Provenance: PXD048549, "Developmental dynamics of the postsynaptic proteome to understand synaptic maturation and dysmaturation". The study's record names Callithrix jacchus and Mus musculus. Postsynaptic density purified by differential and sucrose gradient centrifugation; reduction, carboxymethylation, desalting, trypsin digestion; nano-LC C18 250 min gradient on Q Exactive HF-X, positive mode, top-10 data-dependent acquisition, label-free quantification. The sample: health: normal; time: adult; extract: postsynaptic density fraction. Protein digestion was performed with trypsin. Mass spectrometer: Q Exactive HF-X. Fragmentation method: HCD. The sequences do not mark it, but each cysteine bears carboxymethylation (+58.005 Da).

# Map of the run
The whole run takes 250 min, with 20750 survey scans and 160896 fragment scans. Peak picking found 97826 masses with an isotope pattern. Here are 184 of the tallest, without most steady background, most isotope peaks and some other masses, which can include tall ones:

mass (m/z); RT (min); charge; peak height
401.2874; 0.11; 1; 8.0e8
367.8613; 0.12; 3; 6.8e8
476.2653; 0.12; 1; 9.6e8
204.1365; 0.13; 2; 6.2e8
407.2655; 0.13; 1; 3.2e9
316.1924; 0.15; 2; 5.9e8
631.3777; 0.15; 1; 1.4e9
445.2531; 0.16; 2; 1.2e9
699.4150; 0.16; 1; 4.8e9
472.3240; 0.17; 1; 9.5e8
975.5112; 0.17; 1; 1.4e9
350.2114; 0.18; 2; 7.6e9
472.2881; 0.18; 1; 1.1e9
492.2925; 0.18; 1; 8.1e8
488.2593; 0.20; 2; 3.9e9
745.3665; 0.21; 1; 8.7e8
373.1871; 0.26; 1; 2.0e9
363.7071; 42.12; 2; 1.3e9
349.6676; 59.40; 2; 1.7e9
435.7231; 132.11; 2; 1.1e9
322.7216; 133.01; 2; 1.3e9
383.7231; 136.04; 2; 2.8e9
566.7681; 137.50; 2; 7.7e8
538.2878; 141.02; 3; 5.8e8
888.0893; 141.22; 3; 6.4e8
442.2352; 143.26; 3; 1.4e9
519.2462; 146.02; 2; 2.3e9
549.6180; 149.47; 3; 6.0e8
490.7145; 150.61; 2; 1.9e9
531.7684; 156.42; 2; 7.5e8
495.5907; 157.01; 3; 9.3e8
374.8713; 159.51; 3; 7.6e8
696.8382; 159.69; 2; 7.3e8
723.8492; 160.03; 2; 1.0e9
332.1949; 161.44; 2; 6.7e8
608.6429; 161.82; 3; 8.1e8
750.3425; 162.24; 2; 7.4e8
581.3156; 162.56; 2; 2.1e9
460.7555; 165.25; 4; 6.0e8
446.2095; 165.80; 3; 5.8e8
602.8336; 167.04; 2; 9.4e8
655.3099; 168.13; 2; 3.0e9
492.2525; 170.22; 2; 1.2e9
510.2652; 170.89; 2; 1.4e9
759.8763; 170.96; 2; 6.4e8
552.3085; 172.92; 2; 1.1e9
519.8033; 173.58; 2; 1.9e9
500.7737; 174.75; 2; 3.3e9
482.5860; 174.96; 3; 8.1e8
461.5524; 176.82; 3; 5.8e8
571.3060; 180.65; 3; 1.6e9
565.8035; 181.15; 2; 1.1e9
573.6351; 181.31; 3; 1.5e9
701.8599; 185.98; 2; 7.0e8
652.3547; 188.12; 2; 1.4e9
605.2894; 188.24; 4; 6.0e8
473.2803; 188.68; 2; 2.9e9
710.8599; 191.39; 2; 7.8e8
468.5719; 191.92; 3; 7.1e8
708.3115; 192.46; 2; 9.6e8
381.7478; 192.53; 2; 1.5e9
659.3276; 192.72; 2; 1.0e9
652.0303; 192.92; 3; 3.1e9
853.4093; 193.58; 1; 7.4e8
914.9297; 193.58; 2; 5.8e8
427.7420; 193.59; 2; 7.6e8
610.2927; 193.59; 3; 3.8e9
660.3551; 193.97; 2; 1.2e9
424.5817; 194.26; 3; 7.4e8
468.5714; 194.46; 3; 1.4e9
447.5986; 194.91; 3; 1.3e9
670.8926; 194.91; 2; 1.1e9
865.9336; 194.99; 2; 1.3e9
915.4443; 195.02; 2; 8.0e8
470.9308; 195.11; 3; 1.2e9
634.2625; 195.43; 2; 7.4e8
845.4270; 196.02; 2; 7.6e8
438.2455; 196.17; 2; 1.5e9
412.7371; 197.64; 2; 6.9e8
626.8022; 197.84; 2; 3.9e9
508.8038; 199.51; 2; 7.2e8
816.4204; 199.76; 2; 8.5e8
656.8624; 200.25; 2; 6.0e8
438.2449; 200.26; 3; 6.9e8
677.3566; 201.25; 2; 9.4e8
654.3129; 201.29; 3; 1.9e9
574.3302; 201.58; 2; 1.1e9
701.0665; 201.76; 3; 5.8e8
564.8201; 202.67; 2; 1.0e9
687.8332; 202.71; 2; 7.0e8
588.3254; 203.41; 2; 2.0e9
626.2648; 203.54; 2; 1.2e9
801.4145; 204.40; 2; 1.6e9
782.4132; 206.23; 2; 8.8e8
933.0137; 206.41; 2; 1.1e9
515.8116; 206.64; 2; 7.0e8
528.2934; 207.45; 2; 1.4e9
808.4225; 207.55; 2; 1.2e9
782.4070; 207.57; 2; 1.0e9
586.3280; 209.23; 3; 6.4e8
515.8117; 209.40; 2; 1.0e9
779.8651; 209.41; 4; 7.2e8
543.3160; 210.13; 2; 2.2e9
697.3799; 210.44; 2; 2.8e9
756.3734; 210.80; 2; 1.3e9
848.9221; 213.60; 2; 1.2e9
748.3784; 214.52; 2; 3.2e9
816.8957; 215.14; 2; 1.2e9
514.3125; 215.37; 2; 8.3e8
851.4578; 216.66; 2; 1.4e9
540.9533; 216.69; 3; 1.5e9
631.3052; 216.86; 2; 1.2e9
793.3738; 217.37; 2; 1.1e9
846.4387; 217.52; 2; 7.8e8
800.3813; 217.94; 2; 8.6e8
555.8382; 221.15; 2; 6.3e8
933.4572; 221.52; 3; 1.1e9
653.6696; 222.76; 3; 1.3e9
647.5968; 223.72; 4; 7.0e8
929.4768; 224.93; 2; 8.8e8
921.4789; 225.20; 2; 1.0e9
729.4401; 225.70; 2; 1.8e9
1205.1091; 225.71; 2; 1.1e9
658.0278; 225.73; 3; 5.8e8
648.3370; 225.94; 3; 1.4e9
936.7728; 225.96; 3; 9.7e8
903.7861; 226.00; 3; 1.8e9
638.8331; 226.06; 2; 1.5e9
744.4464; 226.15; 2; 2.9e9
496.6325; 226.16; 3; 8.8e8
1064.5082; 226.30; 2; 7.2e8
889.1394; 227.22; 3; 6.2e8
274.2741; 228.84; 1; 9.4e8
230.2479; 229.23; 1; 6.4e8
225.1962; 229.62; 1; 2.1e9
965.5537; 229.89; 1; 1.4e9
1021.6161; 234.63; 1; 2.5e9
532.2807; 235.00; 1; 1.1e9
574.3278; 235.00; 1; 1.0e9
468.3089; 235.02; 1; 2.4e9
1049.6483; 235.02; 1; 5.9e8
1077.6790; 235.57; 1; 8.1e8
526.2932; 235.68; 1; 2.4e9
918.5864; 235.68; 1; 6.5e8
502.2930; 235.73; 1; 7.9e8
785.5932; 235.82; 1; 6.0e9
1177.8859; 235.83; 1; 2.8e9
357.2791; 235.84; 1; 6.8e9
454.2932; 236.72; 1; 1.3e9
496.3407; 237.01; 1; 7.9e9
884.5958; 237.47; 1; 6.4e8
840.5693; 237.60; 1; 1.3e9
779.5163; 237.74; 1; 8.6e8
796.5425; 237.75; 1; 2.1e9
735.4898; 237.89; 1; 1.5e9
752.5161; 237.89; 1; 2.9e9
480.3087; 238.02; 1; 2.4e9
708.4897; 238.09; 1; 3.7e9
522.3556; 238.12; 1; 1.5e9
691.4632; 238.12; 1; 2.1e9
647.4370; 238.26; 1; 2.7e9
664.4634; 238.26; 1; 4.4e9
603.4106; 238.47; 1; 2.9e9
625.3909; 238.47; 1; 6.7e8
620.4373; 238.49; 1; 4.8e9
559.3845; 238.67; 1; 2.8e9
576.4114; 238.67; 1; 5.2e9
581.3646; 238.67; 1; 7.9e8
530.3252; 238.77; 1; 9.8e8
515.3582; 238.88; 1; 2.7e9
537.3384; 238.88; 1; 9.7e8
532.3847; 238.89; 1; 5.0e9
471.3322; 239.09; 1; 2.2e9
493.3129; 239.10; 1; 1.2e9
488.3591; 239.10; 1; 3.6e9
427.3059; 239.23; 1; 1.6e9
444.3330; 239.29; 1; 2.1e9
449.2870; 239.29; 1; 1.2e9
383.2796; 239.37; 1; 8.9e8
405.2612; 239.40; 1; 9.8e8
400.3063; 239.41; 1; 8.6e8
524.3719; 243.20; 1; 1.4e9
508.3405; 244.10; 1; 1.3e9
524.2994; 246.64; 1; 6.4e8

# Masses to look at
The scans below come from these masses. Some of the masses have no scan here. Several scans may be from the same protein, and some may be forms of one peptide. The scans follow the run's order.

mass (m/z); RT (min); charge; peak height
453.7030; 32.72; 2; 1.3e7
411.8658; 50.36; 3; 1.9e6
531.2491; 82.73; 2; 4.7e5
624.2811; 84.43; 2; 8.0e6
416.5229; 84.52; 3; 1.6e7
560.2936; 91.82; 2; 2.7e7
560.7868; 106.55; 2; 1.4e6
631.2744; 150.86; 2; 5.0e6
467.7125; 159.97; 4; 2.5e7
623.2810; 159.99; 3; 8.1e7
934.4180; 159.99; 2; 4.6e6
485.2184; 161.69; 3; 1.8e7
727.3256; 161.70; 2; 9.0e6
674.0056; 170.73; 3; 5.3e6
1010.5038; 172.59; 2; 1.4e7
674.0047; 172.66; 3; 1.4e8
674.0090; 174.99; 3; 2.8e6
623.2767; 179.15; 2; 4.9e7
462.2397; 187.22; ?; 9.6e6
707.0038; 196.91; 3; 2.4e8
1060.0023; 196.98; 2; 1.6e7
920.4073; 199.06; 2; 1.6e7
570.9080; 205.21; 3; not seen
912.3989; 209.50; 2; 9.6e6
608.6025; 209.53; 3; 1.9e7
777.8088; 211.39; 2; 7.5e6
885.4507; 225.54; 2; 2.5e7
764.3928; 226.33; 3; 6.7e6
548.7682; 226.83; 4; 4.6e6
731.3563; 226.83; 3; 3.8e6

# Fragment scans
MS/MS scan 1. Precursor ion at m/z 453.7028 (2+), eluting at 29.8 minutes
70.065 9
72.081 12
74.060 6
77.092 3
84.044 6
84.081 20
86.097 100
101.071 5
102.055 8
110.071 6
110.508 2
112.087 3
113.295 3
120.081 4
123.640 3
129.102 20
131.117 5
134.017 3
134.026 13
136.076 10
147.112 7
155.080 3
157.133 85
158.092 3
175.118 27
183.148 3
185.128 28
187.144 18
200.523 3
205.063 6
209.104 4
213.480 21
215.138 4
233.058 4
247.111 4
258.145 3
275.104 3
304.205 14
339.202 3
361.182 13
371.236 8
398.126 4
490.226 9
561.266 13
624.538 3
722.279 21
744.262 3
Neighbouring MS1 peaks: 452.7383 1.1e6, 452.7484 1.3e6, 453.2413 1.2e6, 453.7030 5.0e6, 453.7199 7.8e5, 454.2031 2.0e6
Peptide call: ALCAEADR
Match confidence: confident
Competing matches: none found
Interpreted peaks: {"imm L/I": 86.097, "a(2)": 157.133, "b(2)": 185.128, "y(1)": 175.118, "y(6)": 722.279, "y(3)": 361.182, "y(5)": 561.266, "y(4)": 490.226, "imm E": 102.055, "imm E-H2O": 84.044, "internal CA-CO": 205.063, "internal LC-CO": 247.111, "internal CA": 233.058, "internal LC": 275.104, "y(1)-NH3": 158.092, "imm R-NH3": 112.087}

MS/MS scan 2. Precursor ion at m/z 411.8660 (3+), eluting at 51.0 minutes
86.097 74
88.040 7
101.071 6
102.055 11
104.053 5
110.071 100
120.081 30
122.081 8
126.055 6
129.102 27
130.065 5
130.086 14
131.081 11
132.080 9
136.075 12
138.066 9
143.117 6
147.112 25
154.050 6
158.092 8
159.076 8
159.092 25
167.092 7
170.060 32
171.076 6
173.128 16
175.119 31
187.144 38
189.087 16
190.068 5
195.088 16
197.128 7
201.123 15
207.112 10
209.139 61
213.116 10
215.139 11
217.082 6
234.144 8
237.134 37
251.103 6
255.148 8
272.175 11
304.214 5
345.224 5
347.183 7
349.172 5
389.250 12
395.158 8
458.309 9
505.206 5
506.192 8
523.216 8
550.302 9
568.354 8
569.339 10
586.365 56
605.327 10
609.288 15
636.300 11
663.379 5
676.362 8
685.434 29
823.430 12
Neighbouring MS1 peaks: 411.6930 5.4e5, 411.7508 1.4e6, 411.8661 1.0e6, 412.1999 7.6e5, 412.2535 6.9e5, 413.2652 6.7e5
Peptide call: SEGHFASETIR
Match confidence: likely
Competing matches: none found
Interpreted peaks: {"imm H": 110.071, "imm L/I": 86.097, "y(1)": 175.119, "imm F": 120.081, "a(2)": 189.087, "y(3)": 389.250, "y(7)": 823.430, "imm E": 102.055, "y(5)": 605.327, "y(6)": 676.362, "y(1)-NH3": 158.092, "b(2)": 217.082}

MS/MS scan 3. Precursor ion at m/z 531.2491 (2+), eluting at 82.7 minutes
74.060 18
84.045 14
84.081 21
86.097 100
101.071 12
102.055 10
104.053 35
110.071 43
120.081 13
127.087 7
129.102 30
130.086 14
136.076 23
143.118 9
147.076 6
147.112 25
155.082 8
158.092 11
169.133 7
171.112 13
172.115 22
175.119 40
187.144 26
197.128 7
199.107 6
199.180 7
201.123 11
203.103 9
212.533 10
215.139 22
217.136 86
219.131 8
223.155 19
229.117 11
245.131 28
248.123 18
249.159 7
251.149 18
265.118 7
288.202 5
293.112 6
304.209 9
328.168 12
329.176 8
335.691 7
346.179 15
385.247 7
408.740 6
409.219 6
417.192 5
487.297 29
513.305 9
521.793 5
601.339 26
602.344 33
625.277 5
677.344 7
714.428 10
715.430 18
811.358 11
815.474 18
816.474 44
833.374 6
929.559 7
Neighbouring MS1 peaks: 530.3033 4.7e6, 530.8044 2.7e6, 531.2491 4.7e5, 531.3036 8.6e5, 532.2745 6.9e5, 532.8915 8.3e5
Peptide call: not identified

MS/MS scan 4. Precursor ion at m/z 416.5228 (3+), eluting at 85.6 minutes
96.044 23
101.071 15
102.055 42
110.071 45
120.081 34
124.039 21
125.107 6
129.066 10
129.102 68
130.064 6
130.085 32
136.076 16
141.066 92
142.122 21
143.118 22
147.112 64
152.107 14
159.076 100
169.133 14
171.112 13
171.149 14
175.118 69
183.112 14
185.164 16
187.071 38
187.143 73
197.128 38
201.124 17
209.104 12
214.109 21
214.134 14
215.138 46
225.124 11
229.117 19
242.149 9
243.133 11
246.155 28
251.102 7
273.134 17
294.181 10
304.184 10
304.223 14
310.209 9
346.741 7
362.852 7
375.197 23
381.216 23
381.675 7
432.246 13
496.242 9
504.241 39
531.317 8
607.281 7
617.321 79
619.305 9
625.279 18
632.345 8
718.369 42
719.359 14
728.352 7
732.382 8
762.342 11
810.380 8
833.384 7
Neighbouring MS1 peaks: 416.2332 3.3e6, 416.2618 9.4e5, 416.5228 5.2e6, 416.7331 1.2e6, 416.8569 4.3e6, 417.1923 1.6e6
Peptide call: GEIDAHEDSFK
Match confidence: confident
Competing matches: none found
Interpreted peaks: {"a(2)": 159.076, "y(1)-H2O": 129.102, "y(1)": 147.112, "imm H": 110.071, "imm E": 102.055, "b(2)": 187.071, "imm F": 120.081, "y(1)-NH3": 130.085, "y(3)": 381.216, "y(5)": 625.279, "y(6)": 762.342, "y(2)": 294.181, "y(4)": 496.242, "y(6) 2+": 381.675, "y(7)": 833.384, "y(5)-H2O": 607.281}

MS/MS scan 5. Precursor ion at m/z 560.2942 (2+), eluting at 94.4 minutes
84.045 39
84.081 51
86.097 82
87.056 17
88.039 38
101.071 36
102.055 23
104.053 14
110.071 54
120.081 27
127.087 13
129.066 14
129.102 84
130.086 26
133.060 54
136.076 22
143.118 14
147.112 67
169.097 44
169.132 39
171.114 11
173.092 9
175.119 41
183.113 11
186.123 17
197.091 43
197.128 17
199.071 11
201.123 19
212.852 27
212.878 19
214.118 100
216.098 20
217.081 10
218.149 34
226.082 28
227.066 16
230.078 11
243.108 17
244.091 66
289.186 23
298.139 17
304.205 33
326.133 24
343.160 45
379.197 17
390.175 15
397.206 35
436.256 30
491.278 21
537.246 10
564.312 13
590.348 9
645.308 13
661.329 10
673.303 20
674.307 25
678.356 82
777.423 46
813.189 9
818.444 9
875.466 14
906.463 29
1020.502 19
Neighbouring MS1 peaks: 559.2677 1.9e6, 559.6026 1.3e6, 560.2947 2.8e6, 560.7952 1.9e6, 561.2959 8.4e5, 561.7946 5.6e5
Peptide call: VNEVNQFAAK
Match confidence: confident
Competing matches: none found
Interpreted peaks: {"b(2)": 214.118, "y(1)-H2O": 129.102, "y(6)": 678.356, "y(1)": 147.112, "imm K-NH3": 84.081, "y(7)": 777.423, "b(3)": 343.160, "b(2)-NH3": 197.091, "imm E-H2O": 84.045, "imm Q": 101.071, "y(2)": 218.149, "y(4)": 436.256, "y(8)": 906.463, "imm F": 120.081, "y(1)-NH3": 130.086, "b(3)-NH3": 326.133, "imm E": 102.055, "y(3)": 289.186, "y(9)": 1020.502, "y(2)-NH3": 201.123, "imm N": 87.056, "a(2)": 186.123, "internal NQF": 390.175, "y(5)": 564.312, "y(6)-NH3": 661.329}

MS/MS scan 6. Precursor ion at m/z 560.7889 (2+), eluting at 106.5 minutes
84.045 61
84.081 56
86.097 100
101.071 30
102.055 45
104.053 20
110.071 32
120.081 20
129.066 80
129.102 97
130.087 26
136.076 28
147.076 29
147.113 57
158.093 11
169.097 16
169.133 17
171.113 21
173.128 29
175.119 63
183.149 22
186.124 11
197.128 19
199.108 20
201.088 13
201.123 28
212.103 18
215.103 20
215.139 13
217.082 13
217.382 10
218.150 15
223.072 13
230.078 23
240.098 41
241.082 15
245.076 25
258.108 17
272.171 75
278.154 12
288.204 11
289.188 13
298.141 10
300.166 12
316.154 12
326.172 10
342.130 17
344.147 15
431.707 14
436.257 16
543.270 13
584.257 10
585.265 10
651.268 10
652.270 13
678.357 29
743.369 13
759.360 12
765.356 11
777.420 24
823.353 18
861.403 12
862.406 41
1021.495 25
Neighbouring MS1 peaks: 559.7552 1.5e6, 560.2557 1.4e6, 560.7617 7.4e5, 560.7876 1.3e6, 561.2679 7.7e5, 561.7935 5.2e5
Relative to scan 5, this peptide measures about 0.99 Da heavier. Recurring here: scan 5's y(1), y(2), y(3), y(4), y(6) and y(7). Moved by the same mass: that scan's b(2) to 215.103, b(3) to 344.147, y(9) to 1021.495.
Peptide call: VN(deam)EVNQFAAK
Match confidence: confident
Competing matches: none found
Interpreted peaks: {"y(1)-H2O": 129.102, "imm E-H2O": 84.045, "y(1)": 147.113, "imm K-NH3": 84.081, "imm E": 102.055, "imm Q": 101.071, "y(6)": 678.357, "y(2)-NH3": 201.123, "y(1)-NH3": 130.087, "y(9)": 1021.495, "y(7)": 777.420, "b(2)": 215.103, "imm F": 120.081, "y(4)": 436.257, "y(2)": 218.150, "b(3)": 344.147, "y(3)": 289.188, "a(3)": 316.154}

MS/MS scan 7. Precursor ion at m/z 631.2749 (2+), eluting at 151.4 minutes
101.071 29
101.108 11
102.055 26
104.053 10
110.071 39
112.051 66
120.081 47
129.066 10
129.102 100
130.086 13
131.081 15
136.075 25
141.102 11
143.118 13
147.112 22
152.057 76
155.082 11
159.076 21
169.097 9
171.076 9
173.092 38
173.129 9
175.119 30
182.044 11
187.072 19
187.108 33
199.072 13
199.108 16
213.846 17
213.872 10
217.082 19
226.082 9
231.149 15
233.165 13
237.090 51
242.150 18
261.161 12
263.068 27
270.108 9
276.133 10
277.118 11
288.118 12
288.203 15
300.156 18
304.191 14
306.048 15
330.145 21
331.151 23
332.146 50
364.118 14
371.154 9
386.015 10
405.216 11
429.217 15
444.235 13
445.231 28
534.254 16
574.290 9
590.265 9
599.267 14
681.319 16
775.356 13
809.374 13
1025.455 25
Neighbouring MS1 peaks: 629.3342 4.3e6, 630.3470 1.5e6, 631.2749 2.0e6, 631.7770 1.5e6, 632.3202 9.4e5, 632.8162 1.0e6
Peptide call: KFEEFQTDM(ox)A
Match confidence: likely
Competing matches: none found
Interpreted peaks: {"y(2)": 237.090, "imm F": 120.081, "y(2)-CH4SO": 173.092, "imm Q": 101.071, "imm E": 102.055, "b(8)": 1025.455, "b(4)": 534.254, "b(5)": 681.319, "b(6)": 809.374, "y(3)-CH4SO": 288.118, "b(3)": 405.216, "a(1)": 101.108, "imm M": 104.053}

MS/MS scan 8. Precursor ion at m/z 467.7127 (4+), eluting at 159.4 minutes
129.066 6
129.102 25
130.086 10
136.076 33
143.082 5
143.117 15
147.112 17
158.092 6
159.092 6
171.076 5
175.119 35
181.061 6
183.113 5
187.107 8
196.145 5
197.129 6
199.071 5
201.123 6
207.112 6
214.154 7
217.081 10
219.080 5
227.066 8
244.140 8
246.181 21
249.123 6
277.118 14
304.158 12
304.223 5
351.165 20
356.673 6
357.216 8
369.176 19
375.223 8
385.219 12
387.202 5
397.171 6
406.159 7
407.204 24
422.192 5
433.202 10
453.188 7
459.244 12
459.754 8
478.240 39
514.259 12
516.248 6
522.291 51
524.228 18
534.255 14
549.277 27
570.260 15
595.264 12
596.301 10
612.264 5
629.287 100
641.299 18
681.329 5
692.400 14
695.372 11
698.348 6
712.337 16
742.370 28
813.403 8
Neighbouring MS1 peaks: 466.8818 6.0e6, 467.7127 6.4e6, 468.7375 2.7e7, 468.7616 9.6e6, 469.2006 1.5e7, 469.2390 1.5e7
Peptide call: KFEEFQTDMAAHEER
Match confidence: confident
Competing matches: none found
Interpreted peaks: {"y(1)": 175.119, "y(5)": 641.299, "y(6)": 712.337, "y(4)": 570.260, "y(4)-NH3 2+": 277.118, "b(4)": 534.255, "y(2)": 304.158, "y(3)": 433.202, "y(1)-NH3": 158.092, "b(4)-H2O": 516.248, "y(6) 2+": 356.673, "b(5)": 681.329, "y(7) 2+": 422.192, "b(3)-H2O": 387.202}

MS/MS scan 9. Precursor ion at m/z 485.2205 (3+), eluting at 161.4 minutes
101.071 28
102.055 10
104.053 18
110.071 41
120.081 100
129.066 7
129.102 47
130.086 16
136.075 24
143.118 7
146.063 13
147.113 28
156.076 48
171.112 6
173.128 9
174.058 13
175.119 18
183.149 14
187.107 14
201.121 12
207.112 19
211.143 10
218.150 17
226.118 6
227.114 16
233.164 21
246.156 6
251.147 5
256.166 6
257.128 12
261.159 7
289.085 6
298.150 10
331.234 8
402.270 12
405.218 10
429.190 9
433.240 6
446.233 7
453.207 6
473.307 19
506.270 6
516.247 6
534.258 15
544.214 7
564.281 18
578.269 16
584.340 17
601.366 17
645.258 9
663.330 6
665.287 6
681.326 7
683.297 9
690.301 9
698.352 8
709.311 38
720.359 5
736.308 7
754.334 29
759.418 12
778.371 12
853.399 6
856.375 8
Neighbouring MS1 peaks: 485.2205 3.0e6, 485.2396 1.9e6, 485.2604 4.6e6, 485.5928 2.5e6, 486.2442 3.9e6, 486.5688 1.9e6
Compared with scan 8, this peptide measures about 414.18 Da lighter. Recurring here: scan 8's b(4) and b(5). Shifted by that mass: that scan's y(4) to 156.076 (y(1) here), y(5) to 227.114 (y(2) here), y(6) to 298.150 (y(3) here).
Peptide call: KFEEFQTDMAAH
Match confidence: confident
Competing matches: none found
Interpreted peaks: {"imm F": 120.081, "y(1)": 156.076, "imm H": 110.071, "imm Q": 101.071, "imm M": 104.053, "y(2)": 227.114, "b(4)": 534.258, "imm E": 102.055, "b(3)": 405.218, "y(3)": 298.150, "y(4)": 429.190, "y(6)": 645.258, "y(5)": 544.214, "b(5)": 681.326, "b(4)-H2O": 516.247}

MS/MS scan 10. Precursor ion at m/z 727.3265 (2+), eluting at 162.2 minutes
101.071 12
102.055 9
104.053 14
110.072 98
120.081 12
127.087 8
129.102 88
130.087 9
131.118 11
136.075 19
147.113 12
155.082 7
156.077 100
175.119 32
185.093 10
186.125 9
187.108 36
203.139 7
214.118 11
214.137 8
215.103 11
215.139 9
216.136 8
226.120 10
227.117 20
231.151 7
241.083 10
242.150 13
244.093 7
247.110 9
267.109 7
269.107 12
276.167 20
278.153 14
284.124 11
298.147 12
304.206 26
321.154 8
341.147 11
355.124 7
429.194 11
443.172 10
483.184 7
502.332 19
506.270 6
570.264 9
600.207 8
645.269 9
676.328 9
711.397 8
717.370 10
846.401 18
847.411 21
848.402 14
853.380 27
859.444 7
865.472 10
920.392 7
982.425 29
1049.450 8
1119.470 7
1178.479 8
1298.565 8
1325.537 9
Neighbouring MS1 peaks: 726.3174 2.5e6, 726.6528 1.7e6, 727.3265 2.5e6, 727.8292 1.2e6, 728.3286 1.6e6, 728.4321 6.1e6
The same neutral mass as scan 9, in a different charge state. The peaks in common include scan 9's y(1), y(2), y(3), y(4) and y(6).
Peptide call: KFEEFQTDMAAH
Match confidence: confident
Competing matches: none found
Interpreted peaks: {"y(1)": 156.077, "imm H": 110.072, "y(2)": 227.117, "b(2)": 276.167, "imm M": 104.053, "imm Q": 101.071, "y(3)": 298.147, "imm F": 120.081, "y(4)": 429.194, "imm E": 102.055, "y(6)": 645.269, "y(11)": 1325.537, "b(11)": 1298.565, "y(10)": 1178.479, "y(9)": 1049.450, "y(8)": 920.392}

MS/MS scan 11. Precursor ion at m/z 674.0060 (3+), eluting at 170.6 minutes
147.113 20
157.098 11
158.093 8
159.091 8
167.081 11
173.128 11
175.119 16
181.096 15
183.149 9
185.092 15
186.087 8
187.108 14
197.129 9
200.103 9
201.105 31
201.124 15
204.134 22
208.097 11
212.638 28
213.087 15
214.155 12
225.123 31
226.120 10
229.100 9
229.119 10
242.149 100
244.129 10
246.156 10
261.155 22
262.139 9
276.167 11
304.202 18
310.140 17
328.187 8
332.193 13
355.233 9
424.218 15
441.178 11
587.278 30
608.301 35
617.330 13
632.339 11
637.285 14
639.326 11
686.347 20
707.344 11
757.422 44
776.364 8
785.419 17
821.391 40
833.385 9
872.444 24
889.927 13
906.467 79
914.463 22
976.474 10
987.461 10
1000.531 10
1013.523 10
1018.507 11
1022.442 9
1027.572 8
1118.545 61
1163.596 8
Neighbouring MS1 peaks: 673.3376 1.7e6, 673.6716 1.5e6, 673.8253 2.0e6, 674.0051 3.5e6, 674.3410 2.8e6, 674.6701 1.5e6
Peptide call: LQIASDDNYKDPTNLQGK
Match confidence: confident
Competing matches: none found
Interpreted peaks: {"b(2)": 242.149, "y(7)": 757.422, "b(2)-NH3": 225.123, "y(8)": 872.444, "y(2)": 204.134, "y(1)": 147.113, "y(2)-NH3": 187.108, "y(3)": 332.193, "y(16) 2+": 889.927, "a(2)": 214.155, "y(11) 2+": 639.326, "y(9)": 1000.531, "b(3)": 355.233, "y(15) 2+": 833.385, "y(10)": 1163.596}

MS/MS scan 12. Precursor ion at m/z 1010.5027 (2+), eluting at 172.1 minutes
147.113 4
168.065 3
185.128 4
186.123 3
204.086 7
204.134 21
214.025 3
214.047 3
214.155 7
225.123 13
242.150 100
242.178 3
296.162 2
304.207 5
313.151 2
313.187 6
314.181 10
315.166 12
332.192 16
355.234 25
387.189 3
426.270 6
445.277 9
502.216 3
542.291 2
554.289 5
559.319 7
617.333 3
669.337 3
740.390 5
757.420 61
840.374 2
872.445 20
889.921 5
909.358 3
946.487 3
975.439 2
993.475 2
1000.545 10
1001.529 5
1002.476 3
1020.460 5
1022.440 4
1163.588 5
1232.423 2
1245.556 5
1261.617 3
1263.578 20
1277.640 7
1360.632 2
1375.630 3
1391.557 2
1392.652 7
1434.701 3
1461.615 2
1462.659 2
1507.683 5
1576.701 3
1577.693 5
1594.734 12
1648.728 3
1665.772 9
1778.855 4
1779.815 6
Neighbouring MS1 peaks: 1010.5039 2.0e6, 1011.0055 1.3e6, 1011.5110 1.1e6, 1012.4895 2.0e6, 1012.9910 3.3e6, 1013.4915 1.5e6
The same neutral mass as scan 11, in a different charge state, but 2 min later. Recurring here: scan 11's b(3), y(1), y(2), y(3), y(7), y(8), y(9) and y(16) 2+.
Peptide call: LQIASDDNYKDPTNLQGK
Match confidence: confident
Competing matches: none found
Interpreted peaks: {"b(2)": 242.150, "y(7)": 757.420, "b(3)": 355.234, "y(2)": 204.134, "y(8)": 872.445, "b(11)": 1263.578, "y(3)": 332.192, "b(2)-NH3": 225.123, "y(14)": 1594.734, "y(3)-NH3": 315.166, "y(9)": 1000.545, "y(3)-H2O": 314.181, "y(15)": 1665.772, "y(4)": 445.277, "a(2)": 214.155, "y(11)": 1277.640, "y(5)": 559.319, "b(4)": 426.270, "internal QIA": 313.187, "y(16) 2+": 889.921, "y(13)": 1507.683, "y(14)-NH3": 1577.693, "b(9)": 1020.460, "y(7)-NH3": 740.390, "internal PTNLQ": 554.289, "y(1)": 147.113, "internal IA": 185.128, "y(16)": 1778.855, "y(15)-NH3": 1648.728, "y(2)-H2O": 186.123, "internal IASD": 387.189, "internal PTN": 313.151, "b(12)": 1360.632, "y(5)-NH3": 542.291, "b(8)-NH3": 840.374}

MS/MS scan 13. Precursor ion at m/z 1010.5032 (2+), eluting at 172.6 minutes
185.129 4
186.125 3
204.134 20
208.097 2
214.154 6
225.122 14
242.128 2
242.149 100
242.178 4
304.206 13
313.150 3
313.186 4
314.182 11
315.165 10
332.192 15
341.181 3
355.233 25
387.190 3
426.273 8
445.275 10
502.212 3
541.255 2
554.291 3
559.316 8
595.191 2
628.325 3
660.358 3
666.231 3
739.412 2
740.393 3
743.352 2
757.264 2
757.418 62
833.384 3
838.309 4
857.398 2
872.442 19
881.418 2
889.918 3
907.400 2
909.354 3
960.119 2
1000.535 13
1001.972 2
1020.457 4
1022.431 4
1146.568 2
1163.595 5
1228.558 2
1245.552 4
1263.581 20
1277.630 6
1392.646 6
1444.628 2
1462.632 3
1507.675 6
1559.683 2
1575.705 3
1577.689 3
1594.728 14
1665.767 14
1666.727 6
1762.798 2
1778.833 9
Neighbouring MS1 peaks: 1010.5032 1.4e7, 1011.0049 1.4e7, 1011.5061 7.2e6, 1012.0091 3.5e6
The same precursor as scan 12. Recurring here: that scan's y(8), y(9), y(11), y(13), y(14), y(15), y(16) and y(16) 2+.
Peptide call: LQIASDDNYKDPTNLQGK
Match confidence: confident
Competing matches: none found
Interpreted peaks: {"b(2)": 242.149, "y(7)": 757.418, "b(3)": 355.233, "b(11)": 1263.581, "y(2)": 204.134, "y(8)": 872.442, "y(3)": 332.192, "y(14)": 1594.728, "b(2)-NH3": 225.122, "y(15)": 1665.767, "y(9)": 1000.535, "y(3)-H2O": 314.182, "y(3)-NH3": 315.165, "y(4)": 445.275, "y(16)": 1778.833, "y(5)": 559.316, "b(4)": 426.273, "y(12)": 1392.646, "y(11)": 1277.630, "a(2)": 214.154, "y(13)": 1507.675, "y(10)": 1163.595, "b(9)": 1020.457, "internal QIA": 313.186, "b(11)-H2O": 1245.552, "internal IA": 185.129, "internal PTN": 313.150, "y(16) 2+": 889.918, "internal PTNLQ": 554.291, "y(7)-NH3": 740.393, "y(14)-NH3": 1577.689, "b(14)": 1575.705, "y(6)": 660.358, "internal KDP": 341.181, "y(15) 2+": 833.384, "b(6)": 628.325, "y(7)-H2O": 739.412, "b(7)": 743.352, "b(8)": 857.398, "y(16)-NH3 2+": 881.418, "y(10)-NH3": 1146.568, "b(13)-NH3": 1444.628, "prec-NH3 2+": 1001.972}

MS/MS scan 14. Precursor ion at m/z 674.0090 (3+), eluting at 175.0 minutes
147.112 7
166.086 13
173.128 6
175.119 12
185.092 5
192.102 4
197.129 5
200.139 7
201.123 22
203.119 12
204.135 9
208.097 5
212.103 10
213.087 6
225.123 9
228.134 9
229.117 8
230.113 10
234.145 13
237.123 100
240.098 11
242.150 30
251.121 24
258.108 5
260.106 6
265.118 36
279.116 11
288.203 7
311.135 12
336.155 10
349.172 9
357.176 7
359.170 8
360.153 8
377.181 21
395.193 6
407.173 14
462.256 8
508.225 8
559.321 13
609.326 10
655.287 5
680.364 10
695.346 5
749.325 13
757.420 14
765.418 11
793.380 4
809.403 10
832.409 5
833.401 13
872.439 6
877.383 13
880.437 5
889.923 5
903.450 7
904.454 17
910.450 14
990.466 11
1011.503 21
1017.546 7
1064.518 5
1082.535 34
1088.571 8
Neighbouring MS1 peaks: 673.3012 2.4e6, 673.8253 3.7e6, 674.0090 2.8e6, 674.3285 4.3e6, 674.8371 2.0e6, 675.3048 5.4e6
Same precursor as scan 11, but 4 min later. Recurring here: that scan's b(2), y(1), y(2), y(7), y(8), y(15) 2+ and y(16) 2+.
Peptide call: LQIASDDNYKDPTNLQGK
Match confidence: likely
Competing matches: LQVASDENYKDPTNLQGK, unlikely
Different peptides fit this precursor.
Interpreted peaks (top candidate): {"b(2)": 242.150, "y(7)": 757.420, "y(15) 2+": 833.401, "y(5)": 559.321, "y(2)": 204.135, "b(2)-NH3": 225.123, "y(1)": 147.112, "y(8)": 872.439, "y(16) 2+": 889.923}
Another precursor seems to contribute: TYATTEAFIDSK (2+), giving y(2) 234.145, b(2) 265.118, b(3) 336.155, y(3) 349.172, y(4) 462.256, y(5) 609.326, y(6) 680.364, y(7) 809.403, y(8) 910.450, y(9) 1011.503, y(10) 1082.535

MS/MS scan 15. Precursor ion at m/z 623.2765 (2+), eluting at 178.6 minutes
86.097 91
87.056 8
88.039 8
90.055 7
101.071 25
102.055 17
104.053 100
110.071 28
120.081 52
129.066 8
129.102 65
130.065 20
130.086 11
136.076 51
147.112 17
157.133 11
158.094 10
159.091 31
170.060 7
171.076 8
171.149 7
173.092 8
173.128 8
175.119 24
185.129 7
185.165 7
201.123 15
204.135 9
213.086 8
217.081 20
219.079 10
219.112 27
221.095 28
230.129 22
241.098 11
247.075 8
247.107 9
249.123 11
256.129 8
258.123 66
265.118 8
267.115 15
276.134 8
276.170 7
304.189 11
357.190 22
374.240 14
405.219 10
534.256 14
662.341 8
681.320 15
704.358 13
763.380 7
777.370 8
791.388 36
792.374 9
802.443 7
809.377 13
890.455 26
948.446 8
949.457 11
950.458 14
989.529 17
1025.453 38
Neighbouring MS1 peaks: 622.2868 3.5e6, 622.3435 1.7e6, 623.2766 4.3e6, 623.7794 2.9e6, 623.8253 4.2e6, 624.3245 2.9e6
Relative to scan 9, this peptide measures about 208.10 Da lighter. The peaks in common include scan 9's b(3), b(4) and b(5). Shifted by that mass: scan 9's y(4) to 221.095 (y(2) here).
Peptide call: KFEEFQTDMA
Match confidence: confident
Competing matches: none found
Interpreted peaks: {"imm M": 104.053, "imm F": 120.081, "b(8)": 1025.453, "b(6)-H2O": 791.388, "y(2)": 221.095, "imm Q": 101.071, "imm E": 102.055, "b(5)": 681.320, "b(4)": 534.256, "b(6)": 809.377, "b(3)": 405.219, "imm D": 88.039, "y(1)": 90.055, "b(2)": 276.170}

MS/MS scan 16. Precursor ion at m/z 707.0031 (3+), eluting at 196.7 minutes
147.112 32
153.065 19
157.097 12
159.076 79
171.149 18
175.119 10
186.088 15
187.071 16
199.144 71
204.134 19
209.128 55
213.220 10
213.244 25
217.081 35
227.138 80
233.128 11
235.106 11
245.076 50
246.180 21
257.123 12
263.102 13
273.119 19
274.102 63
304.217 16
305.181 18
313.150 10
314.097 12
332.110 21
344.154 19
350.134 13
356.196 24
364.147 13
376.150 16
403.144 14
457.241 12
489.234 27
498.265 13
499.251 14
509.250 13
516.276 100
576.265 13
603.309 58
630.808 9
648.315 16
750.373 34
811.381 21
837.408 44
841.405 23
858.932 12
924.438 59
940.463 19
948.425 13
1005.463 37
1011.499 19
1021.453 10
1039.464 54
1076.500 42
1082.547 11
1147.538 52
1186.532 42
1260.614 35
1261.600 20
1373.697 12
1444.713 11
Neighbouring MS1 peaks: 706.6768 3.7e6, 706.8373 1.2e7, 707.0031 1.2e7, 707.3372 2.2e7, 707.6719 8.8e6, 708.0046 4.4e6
Peptide call: SADESGQALLAAGHYASDEVK
Match confidence: confident
Competing matches: none found
Interpreted peaks: {"b(2)": 159.076, "b(3)": 274.102, "y(11)": 1147.538, "y(10)": 1076.500, "y(9)": 1005.463, "y(12)": 1260.614, "y(1)": 147.112, "internal DES": 332.110, "y(7)": 811.381, "y(2)": 246.180, "internal SGQ": 273.119, "internal SGQA": 344.154, "y(6)": 648.315, "b(4)": 403.144, "y(8)": 948.425, "internal GQA": 257.123, "y(17) 2+": 858.932, "internal DES-H2O": 314.097, "y(13)": 1373.697, "y(12) 2+": 630.808}

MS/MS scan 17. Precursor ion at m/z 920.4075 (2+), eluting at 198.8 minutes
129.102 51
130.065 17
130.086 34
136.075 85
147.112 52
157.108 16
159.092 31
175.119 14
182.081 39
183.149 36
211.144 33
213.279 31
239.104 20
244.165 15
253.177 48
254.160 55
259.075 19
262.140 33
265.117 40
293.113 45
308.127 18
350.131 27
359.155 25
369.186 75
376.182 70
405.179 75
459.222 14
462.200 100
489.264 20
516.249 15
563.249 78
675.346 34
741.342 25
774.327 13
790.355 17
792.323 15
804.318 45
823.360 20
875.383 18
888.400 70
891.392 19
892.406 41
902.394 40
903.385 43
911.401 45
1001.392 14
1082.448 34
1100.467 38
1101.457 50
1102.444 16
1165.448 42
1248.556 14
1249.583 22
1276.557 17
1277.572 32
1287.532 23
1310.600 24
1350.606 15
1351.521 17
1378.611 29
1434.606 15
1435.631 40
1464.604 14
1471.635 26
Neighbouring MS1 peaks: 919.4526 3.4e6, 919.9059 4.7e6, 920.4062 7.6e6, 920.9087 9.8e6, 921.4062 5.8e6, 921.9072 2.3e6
Peptide call: LRECEDVM(ox)DWINDK
Match confidence: probable
Competing matches: none found
Interpreted peaks: {"prec-CH4SO 2+": 888.400, "y(3)": 376.182, "y(1)": 147.112, "y(1)-H2O": 129.102, "b(6)": 804.318, "b(7)": 903.385, "b(9)": 1165.448, "y(5)": 675.346, "y(1)-NH3": 130.086, "y(2)": 262.140, "imm W": 159.092, "y(3)-NH3": 359.155, "b(10)-CH4SO": 1287.532, "y(4)": 489.264, "b(10)": 1351.521, "b(11)": 1464.604}

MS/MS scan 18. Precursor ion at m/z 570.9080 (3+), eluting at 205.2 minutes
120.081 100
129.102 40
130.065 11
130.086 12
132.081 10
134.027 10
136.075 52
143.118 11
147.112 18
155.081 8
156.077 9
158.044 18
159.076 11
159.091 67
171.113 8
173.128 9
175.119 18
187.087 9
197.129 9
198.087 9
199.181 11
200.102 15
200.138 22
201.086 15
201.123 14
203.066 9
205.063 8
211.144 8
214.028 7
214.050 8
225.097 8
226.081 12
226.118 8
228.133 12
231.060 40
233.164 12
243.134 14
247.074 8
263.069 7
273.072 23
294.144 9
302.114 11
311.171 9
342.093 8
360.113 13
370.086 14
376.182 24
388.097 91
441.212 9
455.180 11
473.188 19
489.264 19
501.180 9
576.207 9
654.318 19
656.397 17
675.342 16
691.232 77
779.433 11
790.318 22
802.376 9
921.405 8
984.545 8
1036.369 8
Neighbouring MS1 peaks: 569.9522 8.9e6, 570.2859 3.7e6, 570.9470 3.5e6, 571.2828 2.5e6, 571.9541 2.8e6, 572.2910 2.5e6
Against scan 17, this peptide measures about 129.10 Da lighter. Recurring here: that scan's y(1), y(3), y(4) and y(5). Moved by the same mass: scan 17's b(9) to 1036.369 (b(8) here).
Peptide call: RECEDVMDWINDK
Match confidence: confident
Competing matches: none found
Interpreted peaks: {"b(5)": 691.232, "imm W": 159.091, "y(1)-H2O": 129.102, "y(3)": 376.182, "y(4)": 489.264, "y(1)": 147.112, "y(5)": 675.342, "y(1)-NH3": 130.086, "b(4)": 576.207, "b(8)": 1036.369, "y(7)": 921.405}

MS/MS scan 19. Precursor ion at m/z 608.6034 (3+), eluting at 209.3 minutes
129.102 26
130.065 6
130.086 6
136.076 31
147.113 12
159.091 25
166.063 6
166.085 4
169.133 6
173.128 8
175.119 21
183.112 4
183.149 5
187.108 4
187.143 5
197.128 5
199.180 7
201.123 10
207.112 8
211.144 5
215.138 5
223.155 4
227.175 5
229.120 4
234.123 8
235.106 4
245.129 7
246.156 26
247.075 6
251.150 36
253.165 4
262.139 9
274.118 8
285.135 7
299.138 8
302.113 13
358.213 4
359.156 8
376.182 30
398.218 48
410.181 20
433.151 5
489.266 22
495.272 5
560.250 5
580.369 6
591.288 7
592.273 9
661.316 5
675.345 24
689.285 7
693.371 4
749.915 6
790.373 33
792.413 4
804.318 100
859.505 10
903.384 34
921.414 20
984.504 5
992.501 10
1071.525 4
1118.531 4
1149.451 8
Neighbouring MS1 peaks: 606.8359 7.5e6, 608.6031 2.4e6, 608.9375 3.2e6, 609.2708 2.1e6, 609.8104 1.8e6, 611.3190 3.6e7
Against scan 17, this peptide measures about 16.01 Da lighter. Shared peaks include that scan's b(6), b(7), y(1), y(2), y(3), y(4) and y(5). Moved by the same mass: that scan's b(9) to 1149.451.
Peptide call: LRECEDVMDWINDK
Match confidence: confident
Competing matches: none found
Interpreted peaks: {"b(6)": 804.318, "b(7)": 903.384, "y(6)": 790.373, "y(3)": 376.182, "y(1)-H2O": 129.102, "imm W": 159.091, "y(5)": 675.345, "y(4)": 489.266, "y(7)": 921.414, "internal DW": 302.113, "y(1)": 147.113, "y(2)": 262.139, "internal DW-CO": 274.118, "y(3)-NH3": 359.156, "b(9)": 1149.451, "b(5)": 689.285, "internal MD": 247.075, "y(1)-NH3": 130.086, "internal MDW": 433.151, "b(4)": 560.250, "b(2)-NH3": 253.165}

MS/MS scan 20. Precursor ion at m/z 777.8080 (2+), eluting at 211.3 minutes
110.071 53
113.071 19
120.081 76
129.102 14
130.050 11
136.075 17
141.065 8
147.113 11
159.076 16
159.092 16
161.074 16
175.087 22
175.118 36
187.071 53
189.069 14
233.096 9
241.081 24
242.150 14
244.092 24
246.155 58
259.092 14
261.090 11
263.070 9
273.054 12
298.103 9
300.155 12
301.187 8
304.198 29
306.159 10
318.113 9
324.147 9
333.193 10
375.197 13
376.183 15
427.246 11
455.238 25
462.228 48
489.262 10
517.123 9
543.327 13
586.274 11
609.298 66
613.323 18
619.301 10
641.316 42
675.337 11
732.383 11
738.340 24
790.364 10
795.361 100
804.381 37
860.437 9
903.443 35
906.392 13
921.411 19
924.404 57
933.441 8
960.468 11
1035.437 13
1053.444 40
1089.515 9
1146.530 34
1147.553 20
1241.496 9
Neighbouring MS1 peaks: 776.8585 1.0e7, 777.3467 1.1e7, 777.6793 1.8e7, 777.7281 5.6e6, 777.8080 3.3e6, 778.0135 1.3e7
Relative to scan 18, the neutral mass is about 156.10 Da lighter. Recurring here: that scan's y(1), y(3), y(4), y(5) and y(7).
Peptide call: ECEDVMDWINDK
Match confidence: probable
Competing matches: none found
Interpreted peaks: {"y(7)": 921.411, "imm W": 159.092, "y(3)": 376.183, "y(1)-H2O": 129.102, "b(2)-H2O": 273.054, "y(1)": 147.113, "y(5)": 675.337, "y(4)": 489.262, "y(6)": 790.364, "b(4)-H2O": 517.123, "a(2)": 263.070}
Another precursor seems to contribute: AFVHWYVGEGMEEGEFSEAR (3+), giving y(1) 175.118, y(2) 246.155, y(3) 375.197, b(4) 455.238, y(4) 462.228, y(5) 609.298, b(5) 641.316, y(6) 738.340, y(7) 795.361, b(6) 804.381, b(7) 903.443, y(8) 924.404, b(8) 960.468, y(9) 1053.444, b(9) 1089.515, b(10) 1146.530, y(11) 1241.496

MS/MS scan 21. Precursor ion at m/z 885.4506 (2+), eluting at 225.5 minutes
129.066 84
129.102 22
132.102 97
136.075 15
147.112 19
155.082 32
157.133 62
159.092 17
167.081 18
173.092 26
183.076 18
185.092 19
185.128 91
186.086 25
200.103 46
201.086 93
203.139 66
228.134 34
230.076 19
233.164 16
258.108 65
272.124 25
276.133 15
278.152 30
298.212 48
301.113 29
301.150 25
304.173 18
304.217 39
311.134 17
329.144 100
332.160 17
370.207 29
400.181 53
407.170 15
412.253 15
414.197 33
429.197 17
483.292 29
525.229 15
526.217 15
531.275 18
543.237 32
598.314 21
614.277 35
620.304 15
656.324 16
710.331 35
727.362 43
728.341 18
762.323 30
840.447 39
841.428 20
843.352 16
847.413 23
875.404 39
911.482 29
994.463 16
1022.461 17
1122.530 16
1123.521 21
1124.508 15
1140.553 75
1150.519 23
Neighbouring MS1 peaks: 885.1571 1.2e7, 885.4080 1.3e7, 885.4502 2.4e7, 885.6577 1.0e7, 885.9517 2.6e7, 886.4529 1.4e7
Peptide call: ALINADELANDVAGAEAL
Match confidence: confident
Competing matches: none found
Interpreted peaks: {"internal NDV": 329.144, "y(1)": 132.102, "b(2)": 185.128, "b(11)": 1140.553, "y(2)": 203.139, "internal GAE": 258.108, "a(2)": 157.133, "internal ANDV": 400.181, "b(3)": 298.212, "internal AGA": 200.103, "b(7)": 727.362, "b(8)": 840.447, "b(7)-NH3": 710.331, "internal VAG": 228.134, "internal INAD": 414.197, "b(5)": 483.292, "internal NAD": 301.113, "b(9)": 911.482, "internal AEA": 272.124, "b(6)": 598.314, "b(11)-NH3": 1123.521, "y(6)": 531.275, "internal ADEL": 429.197, "b(11)-H2O": 1122.530, "b(4)": 412.253}

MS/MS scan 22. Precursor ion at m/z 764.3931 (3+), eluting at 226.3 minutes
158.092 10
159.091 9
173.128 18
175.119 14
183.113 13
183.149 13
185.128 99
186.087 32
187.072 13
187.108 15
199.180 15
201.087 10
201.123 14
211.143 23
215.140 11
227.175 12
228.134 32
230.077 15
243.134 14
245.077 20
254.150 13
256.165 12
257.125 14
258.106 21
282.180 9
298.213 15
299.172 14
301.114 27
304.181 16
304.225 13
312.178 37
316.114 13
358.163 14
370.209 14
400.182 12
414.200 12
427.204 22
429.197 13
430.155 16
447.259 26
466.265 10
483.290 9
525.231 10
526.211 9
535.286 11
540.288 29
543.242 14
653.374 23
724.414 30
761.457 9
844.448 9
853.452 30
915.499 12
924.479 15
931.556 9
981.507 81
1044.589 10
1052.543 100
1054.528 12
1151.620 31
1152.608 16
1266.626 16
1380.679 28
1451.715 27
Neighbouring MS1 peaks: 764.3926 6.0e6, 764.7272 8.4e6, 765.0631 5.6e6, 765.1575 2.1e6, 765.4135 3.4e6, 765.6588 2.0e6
Relative to scan 21, the neutral mass is about 521.27 Da heavier. Shared peaks include scan 21's b(2), b(3) and b(5). Shifted by that mass: that scan's y(1) to 653.374 (y(5) here), y(2) to 724.414 (y(6) here), y(6) to 1052.543 (y(10) here).
Peptide call: ALINADELANDVAGAEALLDRH
Match confidence: confident
Competing matches: none found
Interpreted peaks: {"y(10)": 1052.543, "b(2)": 185.128, "y(9)": 981.507, "y(2)": 312.178, "internal NA": 186.087, "internal IN": 228.134, "y(11)": 1151.620, "y(6)": 724.414, "y(7)": 853.452, "y(4)": 540.288, "y(13)": 1380.679, "y(14)": 1451.715, "internal NAD": 301.114, "y(5)": 653.374, "y(3)": 427.204, "internal GAE": 258.106, "internal DE": 245.077, "y(12)": 1266.626, "internal NADE": 430.155, "internal ND": 230.077, "y(8)": 924.479, "b(3)": 298.213, "internal LI-CO": 199.180, "internal INA": 299.172, "internal EL": 243.134, "internal ADE": 316.114, "internal AD": 187.072, "internal ADEL": 429.197, "internal LI": 227.175, "internal ANDV": 400.182, "internal INAD": 414.200, "internal EL-CO": 215.140, "internal NA-CO": 158.092, "b(5)-NH3": 466.265, "internal AE": 201.087, "b(5)": 483.290}

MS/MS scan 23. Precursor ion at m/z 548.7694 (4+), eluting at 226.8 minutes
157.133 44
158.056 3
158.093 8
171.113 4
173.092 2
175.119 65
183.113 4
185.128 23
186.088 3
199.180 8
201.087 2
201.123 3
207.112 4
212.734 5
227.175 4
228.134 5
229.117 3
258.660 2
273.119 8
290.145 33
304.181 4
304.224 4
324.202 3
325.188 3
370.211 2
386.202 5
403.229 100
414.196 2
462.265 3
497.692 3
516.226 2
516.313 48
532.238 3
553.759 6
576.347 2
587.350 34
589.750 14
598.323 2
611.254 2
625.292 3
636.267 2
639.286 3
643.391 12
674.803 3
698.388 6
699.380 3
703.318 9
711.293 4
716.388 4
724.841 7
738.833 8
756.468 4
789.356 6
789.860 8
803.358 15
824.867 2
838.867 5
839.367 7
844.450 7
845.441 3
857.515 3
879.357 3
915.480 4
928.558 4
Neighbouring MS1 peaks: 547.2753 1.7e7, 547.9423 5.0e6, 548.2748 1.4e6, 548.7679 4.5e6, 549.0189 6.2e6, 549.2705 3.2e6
Peptide call: ALINADELANDVAGAEALLDR plus a calcium ion in place of two protons (+37.947 Da), site not determined
Match confidence: probable
Competing matches: none found
Interpreted peaks: {"y(3)": 403.229, "y(1)": 175.119, "y(4)": 516.313, "a(2)": 157.133, "y(5)": 587.350, "y(2)": 290.145, "b(2)": 185.128, "y(2)-NH3": 273.119, "y(1)-NH3": 158.093, "internal LI-CO": 199.180, "y(8)": 844.450, "y(6)-H2O": 698.388, "internal IN": 228.134, "y(3)-NH3": 386.202, "y(9)": 915.480, "y(6)": 716.388, "internal VA": 171.113, "internal LI": 227.175, "internal NA": 186.088, "internal LD": 229.117, "internal LD-CO": 201.123, "internal LAND": 414.196, "internal AE": 201.087, "y(4) 2+": 258.660, "internal AE-CO": 173.092, "b(6)": 636.267}

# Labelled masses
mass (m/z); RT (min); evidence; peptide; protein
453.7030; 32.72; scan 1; ALCAEADR; SPTAN1
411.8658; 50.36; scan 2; SEGHFASETIR (uncertain); SPTAN1, if the peptide is right
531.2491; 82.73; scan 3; unassigned; -
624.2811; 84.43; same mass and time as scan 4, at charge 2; GEIDAHEDSFK; SPTAN1
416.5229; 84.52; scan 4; GEIDAHEDSFK; SPTAN1
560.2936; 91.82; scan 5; VNEVNQFAAK; SPTAN1
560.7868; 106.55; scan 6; VN(deam)EVNQFAAK; SPTAN1
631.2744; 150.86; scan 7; KFEEFQTDM(ox)A (uncertain); SPTAN1, if the peptide is right
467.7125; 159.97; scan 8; KFEEFQTDMAAHEER; SPTAN1
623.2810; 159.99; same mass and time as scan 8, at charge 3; KFEEFQTDMAAHEER; SPTAN1
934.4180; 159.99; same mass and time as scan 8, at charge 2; KFEEFQTDMAAHEER; SPTAN1
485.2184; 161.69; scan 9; KFEEFQTDMAAH; SPTAN1
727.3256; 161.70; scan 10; KFEEFQTDMAAH; SPTAN1
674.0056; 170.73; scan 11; LQIASDDNYKDPTNLQGK; SPTAN1
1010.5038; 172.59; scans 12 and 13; LQIASDDNYKDPTNLQGK; SPTAN1
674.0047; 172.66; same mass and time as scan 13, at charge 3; LQIASDDNYKDPTNLQGK; SPTAN1
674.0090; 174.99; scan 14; LQIASDDNYKDPTNLQGK (uncertain); SPTAN1, if the peptide is right
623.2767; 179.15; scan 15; KFEEFQTDMA; SPTAN1
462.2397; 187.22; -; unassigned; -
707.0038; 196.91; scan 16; SADESGQALLAAGHYASDEVK; SPTAN1
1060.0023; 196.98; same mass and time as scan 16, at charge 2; SADESGQALLAAGHYASDEVK; SPTAN1
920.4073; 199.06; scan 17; LRECEDVM(ox)DWINDK; SPTAN1
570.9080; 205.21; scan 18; RECEDVMDWINDK; SPTAN1
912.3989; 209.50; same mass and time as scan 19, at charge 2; LRECEDVMDWINDK; SPTAN1
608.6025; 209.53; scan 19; LRECEDVMDWINDK; SPTAN1
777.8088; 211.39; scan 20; ECEDVMDWINDK; SPTAN1
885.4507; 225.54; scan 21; ALINADELANDVAGAEAL; SPTAN1
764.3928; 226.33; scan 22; ALINADELANDVAGAEALLDRH; SPTAN1
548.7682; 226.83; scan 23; ALINADELANDVAGAEALLDR with a calcium ion in place of two protons (+37.947 Da) (unlocalised); SPTAN1
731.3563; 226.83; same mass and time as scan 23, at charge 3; ALINADELANDVAGAEALLDR and a calcium ion in place of two protons (+37.947 Da), position not fixed by the fragments; SPTAN1

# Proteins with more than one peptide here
- Scans 1, 4, 5, 6, 8, 9, 10, 11, 12, 13, 15, 16, 17, 18, 19, 20, 21, 22 and 23: 14 peptides of Spectrin alpha chain, non-erythrocytic 1 (SPTAN1, U3CBW2). These scans cover residues 64-81, 155-168, 190-214, 313-320, 382-403 and 408-439 of its 2477 residues. Scans 2, 7 and 14 may belong here too.